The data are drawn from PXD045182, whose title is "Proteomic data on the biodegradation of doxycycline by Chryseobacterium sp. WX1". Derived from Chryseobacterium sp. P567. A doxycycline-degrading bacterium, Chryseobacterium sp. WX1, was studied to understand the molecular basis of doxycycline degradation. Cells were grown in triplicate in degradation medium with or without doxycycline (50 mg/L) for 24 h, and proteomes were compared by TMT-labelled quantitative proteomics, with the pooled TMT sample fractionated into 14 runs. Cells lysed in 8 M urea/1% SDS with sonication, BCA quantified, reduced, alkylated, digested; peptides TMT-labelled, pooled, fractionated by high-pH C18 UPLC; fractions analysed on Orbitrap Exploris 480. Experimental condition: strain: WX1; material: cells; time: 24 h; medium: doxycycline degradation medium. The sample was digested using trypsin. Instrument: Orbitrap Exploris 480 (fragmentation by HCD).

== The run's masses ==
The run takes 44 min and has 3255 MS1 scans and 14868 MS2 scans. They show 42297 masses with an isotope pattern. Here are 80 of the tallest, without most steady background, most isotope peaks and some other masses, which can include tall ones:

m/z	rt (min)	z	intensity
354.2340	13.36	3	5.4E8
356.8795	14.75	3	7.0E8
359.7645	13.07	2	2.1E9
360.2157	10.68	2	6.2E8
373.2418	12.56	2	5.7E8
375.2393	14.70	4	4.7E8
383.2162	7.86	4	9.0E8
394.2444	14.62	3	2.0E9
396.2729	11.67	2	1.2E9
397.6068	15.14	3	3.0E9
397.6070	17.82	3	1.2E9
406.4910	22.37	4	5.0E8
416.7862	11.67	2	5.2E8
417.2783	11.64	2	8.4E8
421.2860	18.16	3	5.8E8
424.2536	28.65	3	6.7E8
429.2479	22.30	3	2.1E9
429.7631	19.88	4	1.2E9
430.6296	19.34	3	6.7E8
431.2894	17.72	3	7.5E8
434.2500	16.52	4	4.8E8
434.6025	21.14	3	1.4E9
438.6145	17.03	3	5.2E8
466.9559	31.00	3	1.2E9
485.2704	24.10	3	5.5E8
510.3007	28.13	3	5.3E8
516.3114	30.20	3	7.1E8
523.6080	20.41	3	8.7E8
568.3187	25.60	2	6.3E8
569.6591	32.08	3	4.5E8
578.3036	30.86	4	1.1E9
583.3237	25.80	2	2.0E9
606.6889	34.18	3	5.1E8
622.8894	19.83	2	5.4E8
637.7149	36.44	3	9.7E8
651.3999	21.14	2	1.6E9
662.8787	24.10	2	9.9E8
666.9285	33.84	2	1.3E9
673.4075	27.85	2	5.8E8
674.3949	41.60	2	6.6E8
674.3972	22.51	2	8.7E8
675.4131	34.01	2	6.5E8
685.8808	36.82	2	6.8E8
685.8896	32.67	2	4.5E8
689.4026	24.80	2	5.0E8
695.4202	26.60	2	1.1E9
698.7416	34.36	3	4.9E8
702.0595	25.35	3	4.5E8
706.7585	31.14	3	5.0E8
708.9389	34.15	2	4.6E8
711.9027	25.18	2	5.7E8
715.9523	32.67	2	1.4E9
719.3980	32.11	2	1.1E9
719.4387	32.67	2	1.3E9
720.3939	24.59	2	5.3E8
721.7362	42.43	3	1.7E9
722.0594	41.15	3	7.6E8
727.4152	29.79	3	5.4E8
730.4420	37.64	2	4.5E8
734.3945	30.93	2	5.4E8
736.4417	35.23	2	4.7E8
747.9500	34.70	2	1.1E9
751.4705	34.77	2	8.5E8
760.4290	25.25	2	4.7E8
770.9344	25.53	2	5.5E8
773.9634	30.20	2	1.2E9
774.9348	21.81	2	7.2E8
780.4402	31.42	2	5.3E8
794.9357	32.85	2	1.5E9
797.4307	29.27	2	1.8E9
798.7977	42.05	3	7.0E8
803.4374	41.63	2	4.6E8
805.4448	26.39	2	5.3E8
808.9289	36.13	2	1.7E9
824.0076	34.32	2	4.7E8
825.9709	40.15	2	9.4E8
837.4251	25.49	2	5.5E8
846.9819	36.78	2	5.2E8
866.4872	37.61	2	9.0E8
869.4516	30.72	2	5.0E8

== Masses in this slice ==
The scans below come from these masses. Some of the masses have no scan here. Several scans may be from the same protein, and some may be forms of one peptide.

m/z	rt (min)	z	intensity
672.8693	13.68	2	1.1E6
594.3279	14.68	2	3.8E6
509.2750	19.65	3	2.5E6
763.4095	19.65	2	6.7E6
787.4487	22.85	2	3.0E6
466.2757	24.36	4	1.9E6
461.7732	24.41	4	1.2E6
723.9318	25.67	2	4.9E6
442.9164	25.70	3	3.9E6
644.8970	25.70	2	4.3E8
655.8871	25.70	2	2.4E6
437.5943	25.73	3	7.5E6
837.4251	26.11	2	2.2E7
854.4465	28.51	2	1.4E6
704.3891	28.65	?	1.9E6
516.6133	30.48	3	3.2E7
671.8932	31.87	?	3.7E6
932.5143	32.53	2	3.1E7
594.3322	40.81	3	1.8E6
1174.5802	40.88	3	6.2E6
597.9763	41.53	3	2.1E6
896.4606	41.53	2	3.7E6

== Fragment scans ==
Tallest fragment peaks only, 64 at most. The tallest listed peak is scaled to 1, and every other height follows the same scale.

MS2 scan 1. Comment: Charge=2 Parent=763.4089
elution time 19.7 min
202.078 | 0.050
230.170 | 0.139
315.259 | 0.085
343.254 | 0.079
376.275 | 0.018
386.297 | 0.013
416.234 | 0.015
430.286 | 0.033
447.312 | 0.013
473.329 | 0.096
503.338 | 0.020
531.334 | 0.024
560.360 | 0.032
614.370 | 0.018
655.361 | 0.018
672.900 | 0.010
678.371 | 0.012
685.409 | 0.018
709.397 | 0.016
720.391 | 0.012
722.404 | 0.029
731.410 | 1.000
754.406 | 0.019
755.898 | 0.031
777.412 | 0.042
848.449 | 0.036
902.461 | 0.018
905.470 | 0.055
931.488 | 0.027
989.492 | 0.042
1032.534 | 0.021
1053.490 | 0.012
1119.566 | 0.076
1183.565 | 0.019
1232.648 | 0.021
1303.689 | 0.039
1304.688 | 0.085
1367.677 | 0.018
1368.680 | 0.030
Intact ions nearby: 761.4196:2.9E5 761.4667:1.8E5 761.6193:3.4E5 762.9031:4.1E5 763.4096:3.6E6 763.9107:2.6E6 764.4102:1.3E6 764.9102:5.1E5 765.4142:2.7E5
Candidate peptides: {"(+229.16)-ISTM(+15.99)AGC(+57.02)SPK(+229.16)": "very strong, 99%"}
Identified fragments: y1 376.275 | y2 473.329 | y3 560.360 | y4 720.391 | y5 777.412 | y6 848.449 | y9 1183.565 | b1 343.254 | b2 430.286 | b3 531.334 | b4 678.371 | b8 1053.490 | y7-CH4SO 931.488 | y8-CH4SO 1032.534 | y9-CH4SO 1119.566 | b4-CH4SO 614.370 | b5-CH4SO 685.409 | b7-CH4SO 902.461 | b8-CH4SO 989.492 | a1 315.259 | a3 503.338 | prec-CH4SO++ 731.410 | prec-H2O++ 754.406 | whole tag 230.170

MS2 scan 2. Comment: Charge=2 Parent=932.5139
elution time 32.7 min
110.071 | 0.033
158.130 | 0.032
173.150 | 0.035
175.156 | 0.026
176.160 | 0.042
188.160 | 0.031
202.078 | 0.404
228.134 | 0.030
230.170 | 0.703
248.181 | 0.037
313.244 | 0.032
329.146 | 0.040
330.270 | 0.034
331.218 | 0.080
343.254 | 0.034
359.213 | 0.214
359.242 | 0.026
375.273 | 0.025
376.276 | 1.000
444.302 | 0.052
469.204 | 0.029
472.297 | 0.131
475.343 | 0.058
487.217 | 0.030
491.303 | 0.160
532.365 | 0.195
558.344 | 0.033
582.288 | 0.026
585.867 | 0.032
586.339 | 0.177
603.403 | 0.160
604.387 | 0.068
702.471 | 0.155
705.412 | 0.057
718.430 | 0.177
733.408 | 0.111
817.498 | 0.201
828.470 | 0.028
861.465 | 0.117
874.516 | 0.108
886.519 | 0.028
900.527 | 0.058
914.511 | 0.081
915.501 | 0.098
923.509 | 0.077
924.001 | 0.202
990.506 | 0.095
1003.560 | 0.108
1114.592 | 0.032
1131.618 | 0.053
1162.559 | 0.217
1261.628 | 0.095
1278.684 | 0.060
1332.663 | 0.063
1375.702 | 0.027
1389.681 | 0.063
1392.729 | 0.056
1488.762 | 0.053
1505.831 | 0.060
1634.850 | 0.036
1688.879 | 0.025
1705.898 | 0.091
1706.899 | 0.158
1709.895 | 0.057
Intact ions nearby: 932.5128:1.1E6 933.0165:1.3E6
Candidate peptides: {"(+229.16)-ELNFQEGDVAGVK(+229.16)": "very strong, 99%"}
Identified fragments: y1 376.276 | y2 475.343 | y3 532.365 | y4 603.403 | y5 702.471 | y6 817.498 | y7 874.516 | y8 1003.560 | y9 1131.618 | y10 1278.684 | y11 1392.729 | b1 359.213 | b2 472.297 | b3 586.339 | b4 733.408 | b5 861.465 | b6 990.506 | b8 1162.559 | b9 1261.628 | b10 1332.663 | b11 1389.681 | b12 1488.762 | y9-NH3 1114.592 | y11-NH3 1375.702 | a1 331.218 | a2 444.302 | a3 558.344 | a4 705.412 | prec-H2O++ 923.509 | prec-NH3++ 924.001 | LN internal 228.134 | whole tag 230.170

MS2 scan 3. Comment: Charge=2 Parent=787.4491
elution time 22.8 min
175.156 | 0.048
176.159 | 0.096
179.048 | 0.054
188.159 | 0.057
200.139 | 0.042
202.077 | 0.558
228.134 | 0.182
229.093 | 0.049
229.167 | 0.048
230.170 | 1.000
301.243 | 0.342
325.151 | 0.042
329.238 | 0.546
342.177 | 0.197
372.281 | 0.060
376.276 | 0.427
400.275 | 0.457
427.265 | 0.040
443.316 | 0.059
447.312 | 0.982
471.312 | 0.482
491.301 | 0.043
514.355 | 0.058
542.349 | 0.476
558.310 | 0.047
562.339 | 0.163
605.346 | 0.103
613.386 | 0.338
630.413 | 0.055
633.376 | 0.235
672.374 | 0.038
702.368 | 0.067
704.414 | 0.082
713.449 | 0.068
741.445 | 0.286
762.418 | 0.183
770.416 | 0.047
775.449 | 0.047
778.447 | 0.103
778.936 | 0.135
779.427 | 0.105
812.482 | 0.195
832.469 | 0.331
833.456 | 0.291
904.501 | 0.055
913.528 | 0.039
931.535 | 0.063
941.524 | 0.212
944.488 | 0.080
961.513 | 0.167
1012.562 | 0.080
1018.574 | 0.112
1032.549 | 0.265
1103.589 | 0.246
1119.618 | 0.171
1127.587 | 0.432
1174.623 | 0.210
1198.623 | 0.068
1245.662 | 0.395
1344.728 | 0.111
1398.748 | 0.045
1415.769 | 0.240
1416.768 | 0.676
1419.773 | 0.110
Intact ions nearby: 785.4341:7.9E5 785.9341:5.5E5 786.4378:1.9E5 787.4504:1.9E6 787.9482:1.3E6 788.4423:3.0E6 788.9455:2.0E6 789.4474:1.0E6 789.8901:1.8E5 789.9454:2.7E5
Candidate peptides: {"(+229.16)-VAAAAQAEADAK(+229.16)": "very strong, 99%"}
Identified fragments: y1 376.276 | y2 447.312 | y3 562.339 | y4 633.376 | y5 762.418 | y6 833.456 | y7 961.513 | y8 1032.549 | y9 1103.589 | y10 1174.623 | y11 1245.662 | b1 329.238 | b2 400.275 | b3 471.312 | b4 542.349 | b5 613.386 | b6 741.445 | b7 812.482 | b8 941.524 | b9 1012.562 | b10 1127.587 | b11 1198.623 | y7-NH3 944.488 | a1 301.243 | a2 372.281 | a3 443.316 | a4 514.355 | a6 713.449 | a8 913.528 | prec-H2O++ 778.447 | prec-NH3++ 778.936 | AAAQ internal 342.177 | whole tag 230.170

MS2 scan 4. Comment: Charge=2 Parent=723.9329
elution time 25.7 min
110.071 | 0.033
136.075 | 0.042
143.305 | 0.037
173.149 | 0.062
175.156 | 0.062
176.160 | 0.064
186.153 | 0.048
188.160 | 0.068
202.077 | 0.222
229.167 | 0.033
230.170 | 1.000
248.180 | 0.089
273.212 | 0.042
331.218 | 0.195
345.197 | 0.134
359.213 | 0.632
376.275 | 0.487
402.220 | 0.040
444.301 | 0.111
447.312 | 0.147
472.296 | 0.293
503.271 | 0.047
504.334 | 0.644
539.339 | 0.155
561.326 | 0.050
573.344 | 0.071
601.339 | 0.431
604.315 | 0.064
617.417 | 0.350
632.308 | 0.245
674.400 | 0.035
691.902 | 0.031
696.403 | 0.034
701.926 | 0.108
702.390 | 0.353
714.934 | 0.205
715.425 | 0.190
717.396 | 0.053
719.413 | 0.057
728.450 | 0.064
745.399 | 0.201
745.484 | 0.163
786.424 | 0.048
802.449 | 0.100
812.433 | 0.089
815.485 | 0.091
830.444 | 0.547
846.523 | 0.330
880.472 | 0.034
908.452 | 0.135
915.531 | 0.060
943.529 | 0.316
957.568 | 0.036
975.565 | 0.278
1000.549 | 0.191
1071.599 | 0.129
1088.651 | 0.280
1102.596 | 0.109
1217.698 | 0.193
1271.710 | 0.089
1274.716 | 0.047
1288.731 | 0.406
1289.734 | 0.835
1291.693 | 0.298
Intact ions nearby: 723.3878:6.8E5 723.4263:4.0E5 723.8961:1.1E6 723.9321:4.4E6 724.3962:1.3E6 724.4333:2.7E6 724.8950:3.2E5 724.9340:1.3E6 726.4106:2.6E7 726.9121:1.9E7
Candidate peptides: {"(+229.16)-EIETQLGAK(+229.16)": "weak, 50%", "(+229.16)-EIETQIGAK(+229.16)": "weak, 50%"}
I/L variants: identical fragment masses.
Identified fragments, taking the likeliest candidate: y1 376.275 | y2 447.312 | y3 504.334 | y4 617.417 | y6 846.523 | y7 975.565 | y8 1088.651 | b1 359.213 | b2 472.296 | b3 601.339 | b4 702.390 | b5 830.444 | b6 943.529 | b7 1000.549 | y5-NH3 728.450 | b5-H2O 812.433 | a1 331.218 | a2 444.301 | a3 573.344 | a5 802.449 | a6 915.531 | prec-NH3++ 715.425 | whole tag 230.170

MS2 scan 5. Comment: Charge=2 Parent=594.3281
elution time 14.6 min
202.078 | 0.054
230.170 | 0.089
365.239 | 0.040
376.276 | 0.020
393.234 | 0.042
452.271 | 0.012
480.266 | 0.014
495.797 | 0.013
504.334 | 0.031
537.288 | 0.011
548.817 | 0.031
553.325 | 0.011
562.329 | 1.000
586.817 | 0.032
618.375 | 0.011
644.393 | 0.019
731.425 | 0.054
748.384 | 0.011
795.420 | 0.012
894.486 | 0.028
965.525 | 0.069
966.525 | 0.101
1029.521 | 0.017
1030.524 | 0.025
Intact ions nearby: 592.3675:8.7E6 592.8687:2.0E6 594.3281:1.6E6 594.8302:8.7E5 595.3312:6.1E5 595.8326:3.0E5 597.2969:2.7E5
Candidate peptides: {"(+229.16)-YSGM(+15.99)GAK(+229.16)": "moderate, 70%"}
Identified fragments: y1 376.276 | y3 504.334 | y6 795.420 | b1 393.234 | b2 480.266 | b3 537.288 | y5-CH4SO 644.393 | y6-CH4SO 731.425 | b6-CH4SO 748.384 | a1 365.239 | a2 452.271 | prec-CH4SO++ 562.329 | whole tag 230.170

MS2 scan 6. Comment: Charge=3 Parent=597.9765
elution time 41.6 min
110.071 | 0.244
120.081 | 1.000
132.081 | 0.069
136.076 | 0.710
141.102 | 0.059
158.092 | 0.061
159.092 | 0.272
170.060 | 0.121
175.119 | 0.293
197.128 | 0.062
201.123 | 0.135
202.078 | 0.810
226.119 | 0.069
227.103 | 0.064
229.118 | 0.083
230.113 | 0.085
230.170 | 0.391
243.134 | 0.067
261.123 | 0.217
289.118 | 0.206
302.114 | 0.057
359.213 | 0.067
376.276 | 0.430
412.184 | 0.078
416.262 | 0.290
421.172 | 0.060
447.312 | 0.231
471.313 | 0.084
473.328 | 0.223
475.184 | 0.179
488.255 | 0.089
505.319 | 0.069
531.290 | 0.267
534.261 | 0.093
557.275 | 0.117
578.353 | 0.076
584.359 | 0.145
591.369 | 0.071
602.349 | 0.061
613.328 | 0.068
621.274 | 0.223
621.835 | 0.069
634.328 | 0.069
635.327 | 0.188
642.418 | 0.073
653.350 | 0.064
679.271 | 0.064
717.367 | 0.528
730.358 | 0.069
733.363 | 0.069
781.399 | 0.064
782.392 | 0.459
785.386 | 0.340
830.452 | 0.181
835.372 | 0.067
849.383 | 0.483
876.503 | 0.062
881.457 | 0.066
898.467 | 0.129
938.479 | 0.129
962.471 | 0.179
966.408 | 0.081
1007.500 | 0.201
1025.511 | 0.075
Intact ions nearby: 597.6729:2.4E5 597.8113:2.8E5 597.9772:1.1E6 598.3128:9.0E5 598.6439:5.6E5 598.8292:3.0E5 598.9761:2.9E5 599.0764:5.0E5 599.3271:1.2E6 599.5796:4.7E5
Candidate peptides: {"(+229.16)-M(+15.99)EDIDLLWDIQR": "very strong, 99%"}
Identified fragments: y1 175.119 | y3 416.262 | y4 531.290 | y5 717.367 | y6 830.452 | b3 621.274 | b5 849.383 | b6 962.471 | y1-NH3 158.092 | y10-NH3++ 635.327 | b3-CH4SO 557.275 | b5-CH4SO 785.386 | b6-CH4SO 898.467 | imm. W 159.092 | whole tag 230.170

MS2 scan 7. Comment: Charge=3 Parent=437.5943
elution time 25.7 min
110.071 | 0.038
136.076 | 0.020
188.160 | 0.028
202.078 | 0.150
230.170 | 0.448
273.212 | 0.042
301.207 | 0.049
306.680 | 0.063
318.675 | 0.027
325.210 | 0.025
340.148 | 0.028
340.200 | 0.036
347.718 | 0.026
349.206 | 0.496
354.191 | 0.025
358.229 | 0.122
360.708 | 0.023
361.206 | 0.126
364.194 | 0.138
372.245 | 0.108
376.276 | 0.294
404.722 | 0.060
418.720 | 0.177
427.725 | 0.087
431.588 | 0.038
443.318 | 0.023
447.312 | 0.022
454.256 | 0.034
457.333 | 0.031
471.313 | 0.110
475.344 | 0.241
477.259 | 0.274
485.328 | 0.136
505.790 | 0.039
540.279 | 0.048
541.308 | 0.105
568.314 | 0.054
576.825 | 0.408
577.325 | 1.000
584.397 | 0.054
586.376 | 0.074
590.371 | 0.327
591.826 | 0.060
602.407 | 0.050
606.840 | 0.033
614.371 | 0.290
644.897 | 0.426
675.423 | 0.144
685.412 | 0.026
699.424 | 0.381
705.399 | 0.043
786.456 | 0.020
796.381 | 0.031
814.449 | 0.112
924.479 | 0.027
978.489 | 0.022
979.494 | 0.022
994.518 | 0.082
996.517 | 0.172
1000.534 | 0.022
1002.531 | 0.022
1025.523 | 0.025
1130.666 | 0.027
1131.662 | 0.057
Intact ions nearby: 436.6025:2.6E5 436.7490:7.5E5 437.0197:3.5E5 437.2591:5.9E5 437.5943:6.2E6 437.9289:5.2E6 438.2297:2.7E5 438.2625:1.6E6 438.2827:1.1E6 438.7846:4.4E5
Candidate peptides: {"(+229.16)-AALEAEVK(+229.16), carrying a sodium ion in place of a proton (+21.982 Da) at an undetermined site": "strong, 90%"}
Identified fragments: y1 376.276 | y2 475.344 | y4++ 349.206 | y7++ 505.790 | b1 301.207 | b2 372.245 | b3 485.328 | b4 614.371 | b5 685.412 | y4-H2O++ 340.200 | y5-H2O++ 404.722 | a1 273.212 | a3 457.333 | a4 586.376 | prec-H2O+++ 431.588 | whole tag 230.170

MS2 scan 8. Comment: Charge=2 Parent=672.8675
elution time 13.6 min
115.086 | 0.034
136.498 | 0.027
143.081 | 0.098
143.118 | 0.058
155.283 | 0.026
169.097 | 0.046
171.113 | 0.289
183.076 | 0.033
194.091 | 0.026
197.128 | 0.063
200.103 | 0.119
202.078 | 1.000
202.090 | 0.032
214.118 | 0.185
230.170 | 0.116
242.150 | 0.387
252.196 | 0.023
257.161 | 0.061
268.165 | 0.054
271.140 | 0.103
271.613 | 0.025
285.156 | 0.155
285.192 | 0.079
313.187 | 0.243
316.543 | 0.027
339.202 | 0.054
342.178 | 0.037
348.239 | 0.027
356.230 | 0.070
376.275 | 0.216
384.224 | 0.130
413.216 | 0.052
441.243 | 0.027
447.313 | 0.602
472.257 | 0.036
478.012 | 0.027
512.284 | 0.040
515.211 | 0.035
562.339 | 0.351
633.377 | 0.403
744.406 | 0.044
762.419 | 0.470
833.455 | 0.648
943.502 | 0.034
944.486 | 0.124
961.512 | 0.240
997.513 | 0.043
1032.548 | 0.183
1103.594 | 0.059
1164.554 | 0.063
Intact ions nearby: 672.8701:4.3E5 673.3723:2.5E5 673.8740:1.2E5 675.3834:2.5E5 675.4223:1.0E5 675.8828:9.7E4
Relative to scan 3, this peptide measures about 229.16 Da lighter. The peaks in common include that scan's y2, y3, y4, y5, y6, y7, y8 and y9. Moved by the same mass: scan 3's b2 to 171.113, b3 to 242.150, b4 to 313.187, b5 to 384.224, b6 to 512.284.
Candidate peptides: {"VAAAAQAEADAK(+229.16)": "very strong, 99%"}
Identified fragments: y1 376.275 | y2 447.313 | y3 562.339 | y4 633.377 | y5 762.419 | y6 833.455 | y7 961.512 | y8 1032.548 | y9 1103.594 | b2 171.113 | b3 242.150 | b4 313.187 | b5 384.224 | b6 512.284 | y5-H2O 744.406 | y7-H2O 943.502 | y7-NH3 944.486 | y7-H2O++ 472.257 | a2 143.118 | a4 285.192 | a5 356.230 | AA-CO internal 115.086 | AA internal 143.081 | AQ internal 200.103 | AAA internal 214.118 | AAQ internal 271.140 | AAAA internal 285.156 | AAAQ internal 342.178 | whole tag 230.170

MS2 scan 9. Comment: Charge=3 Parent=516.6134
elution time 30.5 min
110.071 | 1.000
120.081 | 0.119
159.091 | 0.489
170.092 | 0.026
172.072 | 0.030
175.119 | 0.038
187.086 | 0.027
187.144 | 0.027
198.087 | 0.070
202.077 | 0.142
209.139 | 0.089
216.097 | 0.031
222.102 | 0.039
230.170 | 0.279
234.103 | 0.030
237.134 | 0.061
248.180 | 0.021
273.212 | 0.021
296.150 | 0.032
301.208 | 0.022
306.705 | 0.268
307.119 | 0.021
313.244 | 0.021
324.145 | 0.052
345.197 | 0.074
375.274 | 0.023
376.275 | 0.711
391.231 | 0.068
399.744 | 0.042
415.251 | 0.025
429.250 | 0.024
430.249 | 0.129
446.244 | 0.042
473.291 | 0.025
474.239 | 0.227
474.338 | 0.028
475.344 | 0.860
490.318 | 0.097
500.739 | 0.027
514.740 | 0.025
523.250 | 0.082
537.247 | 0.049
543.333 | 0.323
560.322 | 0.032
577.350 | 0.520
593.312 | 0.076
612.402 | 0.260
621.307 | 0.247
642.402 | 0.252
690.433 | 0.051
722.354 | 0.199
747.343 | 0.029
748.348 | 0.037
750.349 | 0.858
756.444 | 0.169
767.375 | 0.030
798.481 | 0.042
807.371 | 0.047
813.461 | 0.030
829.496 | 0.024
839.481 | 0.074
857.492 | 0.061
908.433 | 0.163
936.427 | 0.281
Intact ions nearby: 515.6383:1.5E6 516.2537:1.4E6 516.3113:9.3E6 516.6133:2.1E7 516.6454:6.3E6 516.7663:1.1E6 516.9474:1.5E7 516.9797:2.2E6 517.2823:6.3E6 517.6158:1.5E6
Candidate peptides: {"(+229.16)-DEFEWHVK(+229.16)": "very strong, 99%"}
Identified fragments: y1 376.275 | y2 475.344 | y3 612.402 | y3++ 306.705 | y4 798.481 | y4++ 399.744 | b1 345.197 | b2 474.239 | b3 621.307 | b4 750.349 | b5 936.427 | b6++ 537.247 | y4-NH3++ 391.231 | a2 446.244 | a3 593.312 | a4 722.354 | a5 908.433 | HV-CO internal 209.139 | HV internal 237.134 | WH-CO internal 296.150 | WH internal 324.145 | imm. H 110.071 | imm. F 120.081 | imm. W 159.091 | whole tag 230.170

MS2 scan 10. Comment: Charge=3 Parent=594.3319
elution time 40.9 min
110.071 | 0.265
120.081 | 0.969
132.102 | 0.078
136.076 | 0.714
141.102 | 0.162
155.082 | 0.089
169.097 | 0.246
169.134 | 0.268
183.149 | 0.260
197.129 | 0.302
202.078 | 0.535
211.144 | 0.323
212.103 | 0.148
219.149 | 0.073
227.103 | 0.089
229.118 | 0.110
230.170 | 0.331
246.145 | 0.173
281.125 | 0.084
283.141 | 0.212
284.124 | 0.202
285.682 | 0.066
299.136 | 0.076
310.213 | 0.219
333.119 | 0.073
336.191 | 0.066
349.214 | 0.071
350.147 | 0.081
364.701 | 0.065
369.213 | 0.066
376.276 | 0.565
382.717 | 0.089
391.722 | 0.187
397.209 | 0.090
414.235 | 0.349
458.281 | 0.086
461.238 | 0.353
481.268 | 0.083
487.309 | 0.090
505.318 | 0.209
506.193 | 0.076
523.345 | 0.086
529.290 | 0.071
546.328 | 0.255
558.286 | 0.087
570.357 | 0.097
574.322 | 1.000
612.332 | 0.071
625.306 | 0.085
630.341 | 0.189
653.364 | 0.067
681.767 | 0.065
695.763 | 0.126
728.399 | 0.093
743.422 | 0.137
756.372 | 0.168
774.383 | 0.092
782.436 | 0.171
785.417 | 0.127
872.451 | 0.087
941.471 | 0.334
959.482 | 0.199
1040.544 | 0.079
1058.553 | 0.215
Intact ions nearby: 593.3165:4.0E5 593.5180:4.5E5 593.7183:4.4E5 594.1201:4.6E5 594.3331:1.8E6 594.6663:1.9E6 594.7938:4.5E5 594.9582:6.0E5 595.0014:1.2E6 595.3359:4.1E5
Candidate peptides: {"(+229.16)-AC(+57.02)IPGGSSVPIVPANL": "very strong, 99%"}
Identified fragments: y1 132.102 | y2 246.145 | y4 414.235 | b2 461.238 | b3 574.322 | b5 728.399 | b6 785.417 | b7 872.451 | b8 959.482 | b9 1058.553 | y2-NH3 229.118 | y4-NH3 397.209 | b4-H2O 653.364 | b8-H2O 941.471 | b9-H2O 1040.544 | a3 546.328 | PGG internal 212.103 | PAN internal 283.141 | PGGS internal 299.136 | VPI internal 310.213 | whole tag 230.170

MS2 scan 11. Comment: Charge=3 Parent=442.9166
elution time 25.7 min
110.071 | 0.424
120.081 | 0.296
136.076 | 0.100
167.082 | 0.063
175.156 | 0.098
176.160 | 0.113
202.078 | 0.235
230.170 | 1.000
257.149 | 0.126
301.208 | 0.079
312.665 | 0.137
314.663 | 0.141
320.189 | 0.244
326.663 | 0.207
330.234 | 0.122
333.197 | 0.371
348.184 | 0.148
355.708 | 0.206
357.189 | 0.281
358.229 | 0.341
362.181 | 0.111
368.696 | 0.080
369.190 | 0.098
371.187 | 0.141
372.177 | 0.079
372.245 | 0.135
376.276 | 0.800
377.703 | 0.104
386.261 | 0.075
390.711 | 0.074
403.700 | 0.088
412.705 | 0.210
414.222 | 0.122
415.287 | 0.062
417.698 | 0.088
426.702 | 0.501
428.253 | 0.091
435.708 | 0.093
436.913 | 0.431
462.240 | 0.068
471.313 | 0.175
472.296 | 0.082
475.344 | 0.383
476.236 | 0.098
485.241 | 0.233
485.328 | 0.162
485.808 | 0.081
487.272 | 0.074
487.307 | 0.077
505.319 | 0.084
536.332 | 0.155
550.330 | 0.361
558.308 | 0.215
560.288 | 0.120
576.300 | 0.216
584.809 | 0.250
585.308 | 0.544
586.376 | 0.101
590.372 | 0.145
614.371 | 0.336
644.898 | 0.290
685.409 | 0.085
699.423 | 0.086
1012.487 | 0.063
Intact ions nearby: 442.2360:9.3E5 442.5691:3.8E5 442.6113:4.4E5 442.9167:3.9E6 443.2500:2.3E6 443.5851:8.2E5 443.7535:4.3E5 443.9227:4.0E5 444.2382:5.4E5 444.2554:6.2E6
Candidate peptides: none found

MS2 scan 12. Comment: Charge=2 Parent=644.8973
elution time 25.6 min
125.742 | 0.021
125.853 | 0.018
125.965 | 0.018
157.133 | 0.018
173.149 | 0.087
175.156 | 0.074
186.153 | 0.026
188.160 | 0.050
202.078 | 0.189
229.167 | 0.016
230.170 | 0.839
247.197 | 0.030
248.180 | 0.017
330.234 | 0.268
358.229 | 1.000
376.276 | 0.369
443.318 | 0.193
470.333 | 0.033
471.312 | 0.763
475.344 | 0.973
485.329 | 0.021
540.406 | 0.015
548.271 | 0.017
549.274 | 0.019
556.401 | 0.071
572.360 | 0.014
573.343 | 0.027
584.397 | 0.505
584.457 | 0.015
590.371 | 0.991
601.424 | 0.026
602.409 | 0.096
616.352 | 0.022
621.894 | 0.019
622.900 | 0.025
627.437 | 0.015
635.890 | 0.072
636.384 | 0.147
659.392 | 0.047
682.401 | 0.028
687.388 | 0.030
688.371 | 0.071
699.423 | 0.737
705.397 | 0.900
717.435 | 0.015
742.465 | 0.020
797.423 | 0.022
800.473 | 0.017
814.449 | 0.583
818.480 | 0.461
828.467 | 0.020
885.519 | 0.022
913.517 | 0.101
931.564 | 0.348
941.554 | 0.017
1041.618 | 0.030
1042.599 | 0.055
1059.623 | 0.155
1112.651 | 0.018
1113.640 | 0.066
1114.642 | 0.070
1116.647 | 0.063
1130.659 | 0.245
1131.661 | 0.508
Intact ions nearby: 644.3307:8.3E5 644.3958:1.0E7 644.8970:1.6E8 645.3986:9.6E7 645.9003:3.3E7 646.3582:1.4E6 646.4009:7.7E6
Candidate peptides: {"(+229.16)-QIEAEIK(+229.16)": "weak, 40%"}
Identified fragments: y1 376.276 | y5 818.480 | y6 931.564 | b1 358.229 | b2 471.312 | b6 913.517 | y5-H2O 800.473 | a1 330.234 | a2 443.318 | a3 572.360 | a6 885.519 | prec-H2O++ 635.890 | prec-NH3++ 636.384 | whole tag 230.170

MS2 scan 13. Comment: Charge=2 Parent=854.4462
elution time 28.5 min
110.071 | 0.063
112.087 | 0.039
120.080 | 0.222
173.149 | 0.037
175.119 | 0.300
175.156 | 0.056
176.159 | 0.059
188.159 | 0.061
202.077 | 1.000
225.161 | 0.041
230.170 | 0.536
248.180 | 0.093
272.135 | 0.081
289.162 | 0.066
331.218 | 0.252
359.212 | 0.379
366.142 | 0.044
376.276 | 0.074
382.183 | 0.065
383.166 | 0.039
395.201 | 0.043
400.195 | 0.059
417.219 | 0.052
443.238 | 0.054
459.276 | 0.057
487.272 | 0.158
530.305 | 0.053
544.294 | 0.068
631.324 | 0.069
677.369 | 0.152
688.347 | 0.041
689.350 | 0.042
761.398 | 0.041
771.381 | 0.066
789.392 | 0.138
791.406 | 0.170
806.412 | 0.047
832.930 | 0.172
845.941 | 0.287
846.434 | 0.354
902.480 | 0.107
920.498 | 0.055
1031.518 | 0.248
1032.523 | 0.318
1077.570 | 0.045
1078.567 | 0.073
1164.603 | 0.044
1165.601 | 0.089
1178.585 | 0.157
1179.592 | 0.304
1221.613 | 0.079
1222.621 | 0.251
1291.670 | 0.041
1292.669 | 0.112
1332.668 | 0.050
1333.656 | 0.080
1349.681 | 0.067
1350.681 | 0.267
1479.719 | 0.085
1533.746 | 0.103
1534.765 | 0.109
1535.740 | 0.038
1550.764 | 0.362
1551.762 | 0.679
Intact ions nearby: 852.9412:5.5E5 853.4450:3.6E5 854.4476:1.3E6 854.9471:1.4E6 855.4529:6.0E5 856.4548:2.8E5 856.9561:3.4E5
Candidate peptides: {"(+229.16)-EQGSGTLEFIQNR": "very strong, 99%"}
Identified fragments: y1 175.119 | y2 289.162 | y3 417.219 | y4 530.305 | y5 677.369 | y6 806.412 | y9 1077.570 | y10 1164.603 | y11 1221.613 | y12 1349.681 | b1 359.212 | b2 487.272 | b3 544.294 | b4 631.324 | b5 688.347 | b6 789.392 | b7 902.480 | b8 1031.518 | b9 1178.585 | b10 1291.670 | y2-NH3 272.135 | y3-NH3 400.195 | y6-NH3++ 395.201 | y12-NH3 1332.668 | b6-H2O 771.381 | a1 331.218 | a2 459.276 | a6 761.398 | prec-NH3++ 845.941 | imm. R-NH3 112.087 | imm. F 120.080 | whole tag 230.170 | b8 isotope 1032.523

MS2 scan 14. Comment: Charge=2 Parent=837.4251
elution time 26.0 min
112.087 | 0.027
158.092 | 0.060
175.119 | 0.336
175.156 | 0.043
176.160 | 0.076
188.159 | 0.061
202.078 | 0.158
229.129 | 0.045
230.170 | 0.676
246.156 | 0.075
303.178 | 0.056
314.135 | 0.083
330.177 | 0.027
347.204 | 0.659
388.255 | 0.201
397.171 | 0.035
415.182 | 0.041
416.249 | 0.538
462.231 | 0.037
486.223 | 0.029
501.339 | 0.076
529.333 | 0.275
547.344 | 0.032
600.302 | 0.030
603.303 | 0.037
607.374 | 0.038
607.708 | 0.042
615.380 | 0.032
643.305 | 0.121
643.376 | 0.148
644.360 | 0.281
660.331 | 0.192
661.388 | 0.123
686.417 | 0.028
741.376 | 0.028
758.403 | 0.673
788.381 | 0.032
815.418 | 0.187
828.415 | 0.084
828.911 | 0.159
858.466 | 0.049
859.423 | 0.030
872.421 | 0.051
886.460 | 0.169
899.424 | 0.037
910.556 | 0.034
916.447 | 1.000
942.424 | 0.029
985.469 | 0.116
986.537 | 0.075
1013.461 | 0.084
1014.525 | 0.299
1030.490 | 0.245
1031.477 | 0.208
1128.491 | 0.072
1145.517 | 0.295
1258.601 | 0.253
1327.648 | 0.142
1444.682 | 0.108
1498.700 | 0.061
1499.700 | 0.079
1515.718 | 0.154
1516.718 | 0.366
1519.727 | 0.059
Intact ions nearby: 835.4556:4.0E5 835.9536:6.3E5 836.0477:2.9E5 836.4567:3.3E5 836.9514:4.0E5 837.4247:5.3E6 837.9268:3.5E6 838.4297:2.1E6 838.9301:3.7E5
Candidate peptides: {"(+229.16)-WLNN(+0.98)GAQPTDTAR": "strong, 95%"}
Identified fragments: y1 175.119 | y2 246.156 | y3 347.204 | y4 462.231 | y6 660.331 | y8 859.423 | y9 916.447 | y10 1031.477 | y11 1145.517 | y12 1258.601 | b1 416.249 | b2 529.333 | b3 643.376 | b4 758.403 | b5 815.418 | b6 886.460 | b7 1014.525 | b10 1327.648 | y1-NH3 158.092 | y2-NH3 229.129 | y3-NH3 330.177 | y6-NH3 643.305 | y9-NH3 899.424 | y10-H2O 1013.461 | y11-NH3 1128.491 | b4-NH3 741.376 | a1 388.255 | a2 501.339 | a3 615.380 | a6 858.466 | prec-H2O++ 828.415 | prec-NH3++ 828.911 | PTD internal 314.135 | PTDT internal 415.182 | imm. R-NH3 112.087 | whole tag 230.170

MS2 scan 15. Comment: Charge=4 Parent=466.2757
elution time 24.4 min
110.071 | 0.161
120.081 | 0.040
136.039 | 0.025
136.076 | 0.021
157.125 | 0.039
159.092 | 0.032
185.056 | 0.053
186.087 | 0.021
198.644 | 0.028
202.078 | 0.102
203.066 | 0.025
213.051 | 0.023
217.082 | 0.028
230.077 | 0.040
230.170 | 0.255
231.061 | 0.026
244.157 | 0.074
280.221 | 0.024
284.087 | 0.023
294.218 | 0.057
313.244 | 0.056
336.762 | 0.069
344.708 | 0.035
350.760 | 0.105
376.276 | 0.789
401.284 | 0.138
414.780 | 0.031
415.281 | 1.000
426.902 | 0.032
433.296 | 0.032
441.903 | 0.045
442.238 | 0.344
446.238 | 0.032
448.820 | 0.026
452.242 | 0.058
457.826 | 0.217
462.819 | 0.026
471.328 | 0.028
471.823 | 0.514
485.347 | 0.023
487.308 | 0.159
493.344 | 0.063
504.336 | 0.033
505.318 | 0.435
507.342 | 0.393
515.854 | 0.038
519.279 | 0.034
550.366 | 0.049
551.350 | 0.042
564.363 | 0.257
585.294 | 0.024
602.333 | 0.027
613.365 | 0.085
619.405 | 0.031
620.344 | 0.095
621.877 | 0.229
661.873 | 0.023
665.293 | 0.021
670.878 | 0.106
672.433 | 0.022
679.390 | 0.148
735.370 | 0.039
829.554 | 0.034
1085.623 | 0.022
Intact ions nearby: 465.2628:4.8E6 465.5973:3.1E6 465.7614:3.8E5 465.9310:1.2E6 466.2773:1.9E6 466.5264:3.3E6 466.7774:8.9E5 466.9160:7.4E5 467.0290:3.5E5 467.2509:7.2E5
Candidate peptides: {"(+229.16)-K(+229.16)IEIANDDEK(+229.16)": "very strong, 99%"}
Identified fragments: y1 376.276 | y2 505.318 | y3 620.344 | y4 735.370 | b1++ 294.218 | b2++ 350.760 | b3 829.554 | b3++ 415.281 | b4++ 471.823 | b5++ 507.342 | b6++ 564.363 | b7++ 621.877 | b8++ 679.390 | y2-H2O 487.308 | y2-H2O++ 244.157 | y3-H2O 602.333 | b4-H2O++ 462.819 | b7-NH3++ 613.365 | b8-NH3++ 670.878 | AN internal 186.087 | DD-CO internal 203.066 | ND internal 230.077 | DD internal 231.061 | whole tag 230.170

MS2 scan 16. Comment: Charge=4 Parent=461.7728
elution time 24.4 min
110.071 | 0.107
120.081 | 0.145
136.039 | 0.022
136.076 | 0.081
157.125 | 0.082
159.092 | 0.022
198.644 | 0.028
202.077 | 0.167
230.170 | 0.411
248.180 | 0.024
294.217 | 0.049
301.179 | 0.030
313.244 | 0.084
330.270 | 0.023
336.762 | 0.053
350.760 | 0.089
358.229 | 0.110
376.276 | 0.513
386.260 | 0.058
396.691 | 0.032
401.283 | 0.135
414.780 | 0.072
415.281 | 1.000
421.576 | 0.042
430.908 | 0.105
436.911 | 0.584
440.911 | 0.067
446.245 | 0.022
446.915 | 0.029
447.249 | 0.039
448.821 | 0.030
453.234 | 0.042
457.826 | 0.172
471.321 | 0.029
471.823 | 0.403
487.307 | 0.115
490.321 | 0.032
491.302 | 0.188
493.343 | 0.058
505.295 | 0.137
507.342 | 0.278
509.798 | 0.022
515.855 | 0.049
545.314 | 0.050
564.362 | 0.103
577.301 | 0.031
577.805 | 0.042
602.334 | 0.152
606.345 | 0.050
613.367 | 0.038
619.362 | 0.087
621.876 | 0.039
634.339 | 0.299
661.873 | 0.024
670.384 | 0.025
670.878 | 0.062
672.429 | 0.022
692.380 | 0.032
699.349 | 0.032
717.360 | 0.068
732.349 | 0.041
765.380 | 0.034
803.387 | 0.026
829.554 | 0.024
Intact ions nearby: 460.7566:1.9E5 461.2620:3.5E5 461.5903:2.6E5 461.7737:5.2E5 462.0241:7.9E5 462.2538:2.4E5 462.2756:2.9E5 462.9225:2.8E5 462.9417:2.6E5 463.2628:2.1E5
Relative to scan 15, the neutral mass is about 18.01 Da lighter. Recurring here: that scan's b2++, b3, b3++, b4++, b5++, b6++, b7++ and y1. Moved by the same mass, divided by the ion's charge: scan 15's b8++ to 670.384, y3 to 602.334, y4 to 717.360.
Candidate peptides: {"(+229.16)-K(+229.16)IEIANDD(-18.01)EK(+229.16)": "weak, 60%", "(+229.16)-K(+229.16)IEIANDDE(-18.01)K(+229.16)": "very weak, 30%"}
The peaks do not settle the modification site.
Identified fragments, taking the likeliest candidate: y1 376.276 | y3 602.334 | y4 717.360 | b1++ 294.217 | b2++ 350.760 | b3 829.554 | b3++ 415.281 | b4++ 471.823 | b5++ 507.342 | b6++ 564.362 | b7++ 621.876 | b8++ 670.384 | y2-H2O 487.307 | y4-H2O 699.349 | b7-NH3++ 613.367 | b8-NH3++ 661.873 | whole tag 230.170

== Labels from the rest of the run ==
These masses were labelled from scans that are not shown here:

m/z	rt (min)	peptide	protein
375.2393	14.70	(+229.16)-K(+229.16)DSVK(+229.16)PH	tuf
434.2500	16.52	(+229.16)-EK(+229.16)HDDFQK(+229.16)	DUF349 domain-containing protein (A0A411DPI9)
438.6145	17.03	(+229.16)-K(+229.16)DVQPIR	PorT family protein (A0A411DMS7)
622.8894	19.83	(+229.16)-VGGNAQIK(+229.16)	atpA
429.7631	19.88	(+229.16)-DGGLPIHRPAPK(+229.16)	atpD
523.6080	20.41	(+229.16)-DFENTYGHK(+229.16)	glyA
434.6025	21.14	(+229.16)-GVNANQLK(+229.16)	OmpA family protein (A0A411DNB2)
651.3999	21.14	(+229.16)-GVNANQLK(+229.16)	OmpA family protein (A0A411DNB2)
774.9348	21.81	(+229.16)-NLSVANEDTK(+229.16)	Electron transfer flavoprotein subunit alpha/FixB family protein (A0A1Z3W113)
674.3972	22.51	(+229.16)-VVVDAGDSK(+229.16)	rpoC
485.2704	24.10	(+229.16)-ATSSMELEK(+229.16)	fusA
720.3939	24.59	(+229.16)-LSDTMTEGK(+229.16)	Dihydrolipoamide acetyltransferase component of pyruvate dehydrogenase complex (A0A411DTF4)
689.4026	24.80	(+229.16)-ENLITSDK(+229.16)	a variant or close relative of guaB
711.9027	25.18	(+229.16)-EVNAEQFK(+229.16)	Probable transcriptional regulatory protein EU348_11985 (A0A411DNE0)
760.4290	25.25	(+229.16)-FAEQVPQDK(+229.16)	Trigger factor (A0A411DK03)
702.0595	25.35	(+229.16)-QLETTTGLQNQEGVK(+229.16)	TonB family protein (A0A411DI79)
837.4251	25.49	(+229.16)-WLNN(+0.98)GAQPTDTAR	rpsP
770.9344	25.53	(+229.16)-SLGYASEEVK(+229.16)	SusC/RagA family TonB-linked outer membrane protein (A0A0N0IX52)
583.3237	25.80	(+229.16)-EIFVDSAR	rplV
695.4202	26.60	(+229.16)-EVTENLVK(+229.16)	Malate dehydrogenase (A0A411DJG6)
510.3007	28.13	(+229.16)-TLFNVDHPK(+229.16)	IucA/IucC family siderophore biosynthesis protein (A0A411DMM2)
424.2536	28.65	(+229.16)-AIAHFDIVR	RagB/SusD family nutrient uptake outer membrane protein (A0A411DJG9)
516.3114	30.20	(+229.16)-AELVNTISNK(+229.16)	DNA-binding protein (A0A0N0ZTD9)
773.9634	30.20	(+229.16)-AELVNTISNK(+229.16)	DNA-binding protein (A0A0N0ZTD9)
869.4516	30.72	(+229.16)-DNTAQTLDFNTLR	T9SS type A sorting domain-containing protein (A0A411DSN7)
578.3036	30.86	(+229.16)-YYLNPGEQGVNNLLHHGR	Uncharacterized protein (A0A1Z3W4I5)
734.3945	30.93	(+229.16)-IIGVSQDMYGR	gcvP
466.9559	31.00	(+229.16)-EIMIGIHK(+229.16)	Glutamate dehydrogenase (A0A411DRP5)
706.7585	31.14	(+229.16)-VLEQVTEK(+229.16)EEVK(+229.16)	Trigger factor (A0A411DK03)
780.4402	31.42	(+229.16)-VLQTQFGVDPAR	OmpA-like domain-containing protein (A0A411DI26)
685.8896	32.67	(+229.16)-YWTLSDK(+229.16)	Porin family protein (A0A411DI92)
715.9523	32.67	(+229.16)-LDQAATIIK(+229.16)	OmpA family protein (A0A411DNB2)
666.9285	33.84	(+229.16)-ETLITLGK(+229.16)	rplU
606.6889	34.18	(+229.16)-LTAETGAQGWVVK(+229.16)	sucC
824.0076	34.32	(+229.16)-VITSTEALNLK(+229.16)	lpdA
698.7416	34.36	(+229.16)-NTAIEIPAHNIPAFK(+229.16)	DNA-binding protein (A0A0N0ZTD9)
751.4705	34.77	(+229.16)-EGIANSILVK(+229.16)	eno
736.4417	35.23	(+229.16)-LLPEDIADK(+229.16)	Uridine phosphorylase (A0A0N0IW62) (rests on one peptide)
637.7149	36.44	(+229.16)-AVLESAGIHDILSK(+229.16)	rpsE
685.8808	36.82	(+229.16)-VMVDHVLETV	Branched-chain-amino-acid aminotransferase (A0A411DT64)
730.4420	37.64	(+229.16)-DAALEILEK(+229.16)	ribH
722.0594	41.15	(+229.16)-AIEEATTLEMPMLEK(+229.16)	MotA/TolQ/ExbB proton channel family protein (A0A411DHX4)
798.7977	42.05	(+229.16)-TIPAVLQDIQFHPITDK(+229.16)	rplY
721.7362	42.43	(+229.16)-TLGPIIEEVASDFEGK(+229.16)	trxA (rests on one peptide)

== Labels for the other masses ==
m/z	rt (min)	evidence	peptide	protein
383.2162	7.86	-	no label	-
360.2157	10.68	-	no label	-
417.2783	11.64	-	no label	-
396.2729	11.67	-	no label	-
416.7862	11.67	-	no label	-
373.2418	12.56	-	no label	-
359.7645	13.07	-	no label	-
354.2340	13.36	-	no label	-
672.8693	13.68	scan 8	VAAAAQAEADAK(+229.16)	rpsP
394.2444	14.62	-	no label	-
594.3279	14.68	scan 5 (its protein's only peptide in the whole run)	(+229.16)-YSGM(+15.99)GAK(+229.16) (uncertain)	PorT family protein (A0A411DMR1), if the peptide is right (rests on one peptide)
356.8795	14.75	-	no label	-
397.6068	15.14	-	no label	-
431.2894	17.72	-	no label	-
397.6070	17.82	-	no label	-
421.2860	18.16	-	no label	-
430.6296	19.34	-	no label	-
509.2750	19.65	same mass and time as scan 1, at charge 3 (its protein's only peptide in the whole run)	(+229.16)-ISTM(+15.99)AGC(+57.02)SPK(+229.16)	Iron-sulfur cluster carrier protein (A0A411DJG5) (rests on one peptide)
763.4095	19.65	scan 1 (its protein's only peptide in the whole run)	(+229.16)-ISTM(+15.99)AGC(+57.02)SPK(+229.16)	Iron-sulfur cluster carrier protein (A0A411DJG5) (rests on one peptide)
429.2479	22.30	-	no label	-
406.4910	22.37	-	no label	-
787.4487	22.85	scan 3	(+229.16)-VAAAAQAEADAK(+229.16)	rpsP
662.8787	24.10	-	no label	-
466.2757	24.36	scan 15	(+229.16)-K(+229.16)IEIANDDEK(+229.16)	prfB
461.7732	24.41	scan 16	(+229.16)-K(+229.16)IEIANDD(-18.01)EK(+229.16) (site uncertain)	prfB
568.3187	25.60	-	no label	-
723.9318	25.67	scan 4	(+229.16)-EIETQLGAK(+229.16) (I or L uncertain)	LysR family transcriptional regulator (A0A411DLV1)
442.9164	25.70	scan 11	no label	-
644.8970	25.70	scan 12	(+229.16)-QIEAEIK(+229.16) (only a guess)	-
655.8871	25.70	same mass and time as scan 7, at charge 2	(+229.16)-AALEAEVK(+229.16) and a sodium ion in place of a proton (+21.982 Da), position not fixed by the fragments	rpsP
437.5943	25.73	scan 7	(+229.16)-AALEAEVK(+229.16) plus a sodium ion in place of a proton (+21.982 Da), site not determined	rpsP
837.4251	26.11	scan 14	(+229.16)-WLNN(+0.98)GAQPTDTAR	rpsP
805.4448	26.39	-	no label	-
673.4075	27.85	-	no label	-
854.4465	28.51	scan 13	(+229.16)-EQGSGTLEFIQNR	LysR family transcriptional regulator (A0A411DLV1)
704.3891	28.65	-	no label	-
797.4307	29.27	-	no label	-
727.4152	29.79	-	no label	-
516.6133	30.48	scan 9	(+229.16)-DEFEWHVK(+229.16)	NADH-quinone oxidoreductase subunit F (A0A0N0IUK7)
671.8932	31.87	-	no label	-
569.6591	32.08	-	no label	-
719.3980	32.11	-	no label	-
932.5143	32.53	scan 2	(+229.16)-ELNFQEGDVAGVK(+229.16)	prfB
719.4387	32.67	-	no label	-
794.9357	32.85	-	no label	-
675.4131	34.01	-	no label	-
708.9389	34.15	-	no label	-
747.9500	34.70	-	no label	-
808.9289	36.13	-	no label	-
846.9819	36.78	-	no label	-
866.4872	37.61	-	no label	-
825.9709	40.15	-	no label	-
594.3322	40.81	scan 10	(+229.16)-AC(+57.02)IPGGSSVPIVPANL	NADH-quinone oxidoreductase subunit F (A0A0N0IUK7)
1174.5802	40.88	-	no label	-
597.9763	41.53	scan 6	(+229.16)-M(+15.99)EDIDLLWDIQR	NADH-quinone oxidoreductase subunit F (A0A0N0IUK7)
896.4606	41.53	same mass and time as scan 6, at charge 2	(+229.16)-M(+15.99)EDIDLLWDIQR	NADH-quinone oxidoreductase subunit F (A0A0N0IUK7)
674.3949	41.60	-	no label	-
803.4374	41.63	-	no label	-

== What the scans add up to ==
- Scans 2, 15 and 16: 2 peptides of Peptide chain release factor 2 (prfB, A0A411DLD5, Chryseobacterium indologenes). These scans cover residues 27-36 and 159-171 of its 370 residues.
- Scans 3, 7, 8 and 14: 3 peptides of Small ribosomal subunit protein bS16 (rpsP, A0A411DJU2, Chryseobacterium indologenes). These scans cover residues 59-71, 131-138 and 144-155 of its 188 residues.
- Scans 4 and 13: 2 peptides of LysR family transcriptional regulator (EU348_09175, A0A411DLV1, Chryseobacterium indologenes). These scans cover residues 38-46 and 194-206 of its 291 residues.
- Scans 6, 9 and 10: 3 peptides of NADH-quinone oxidoreductase subunit F (AOB46_18555, A0A0N0IUK7, Chryseobacterium indologenes). These scans cover residues 281-296, 381-392 and 419-426 of its 452 residues.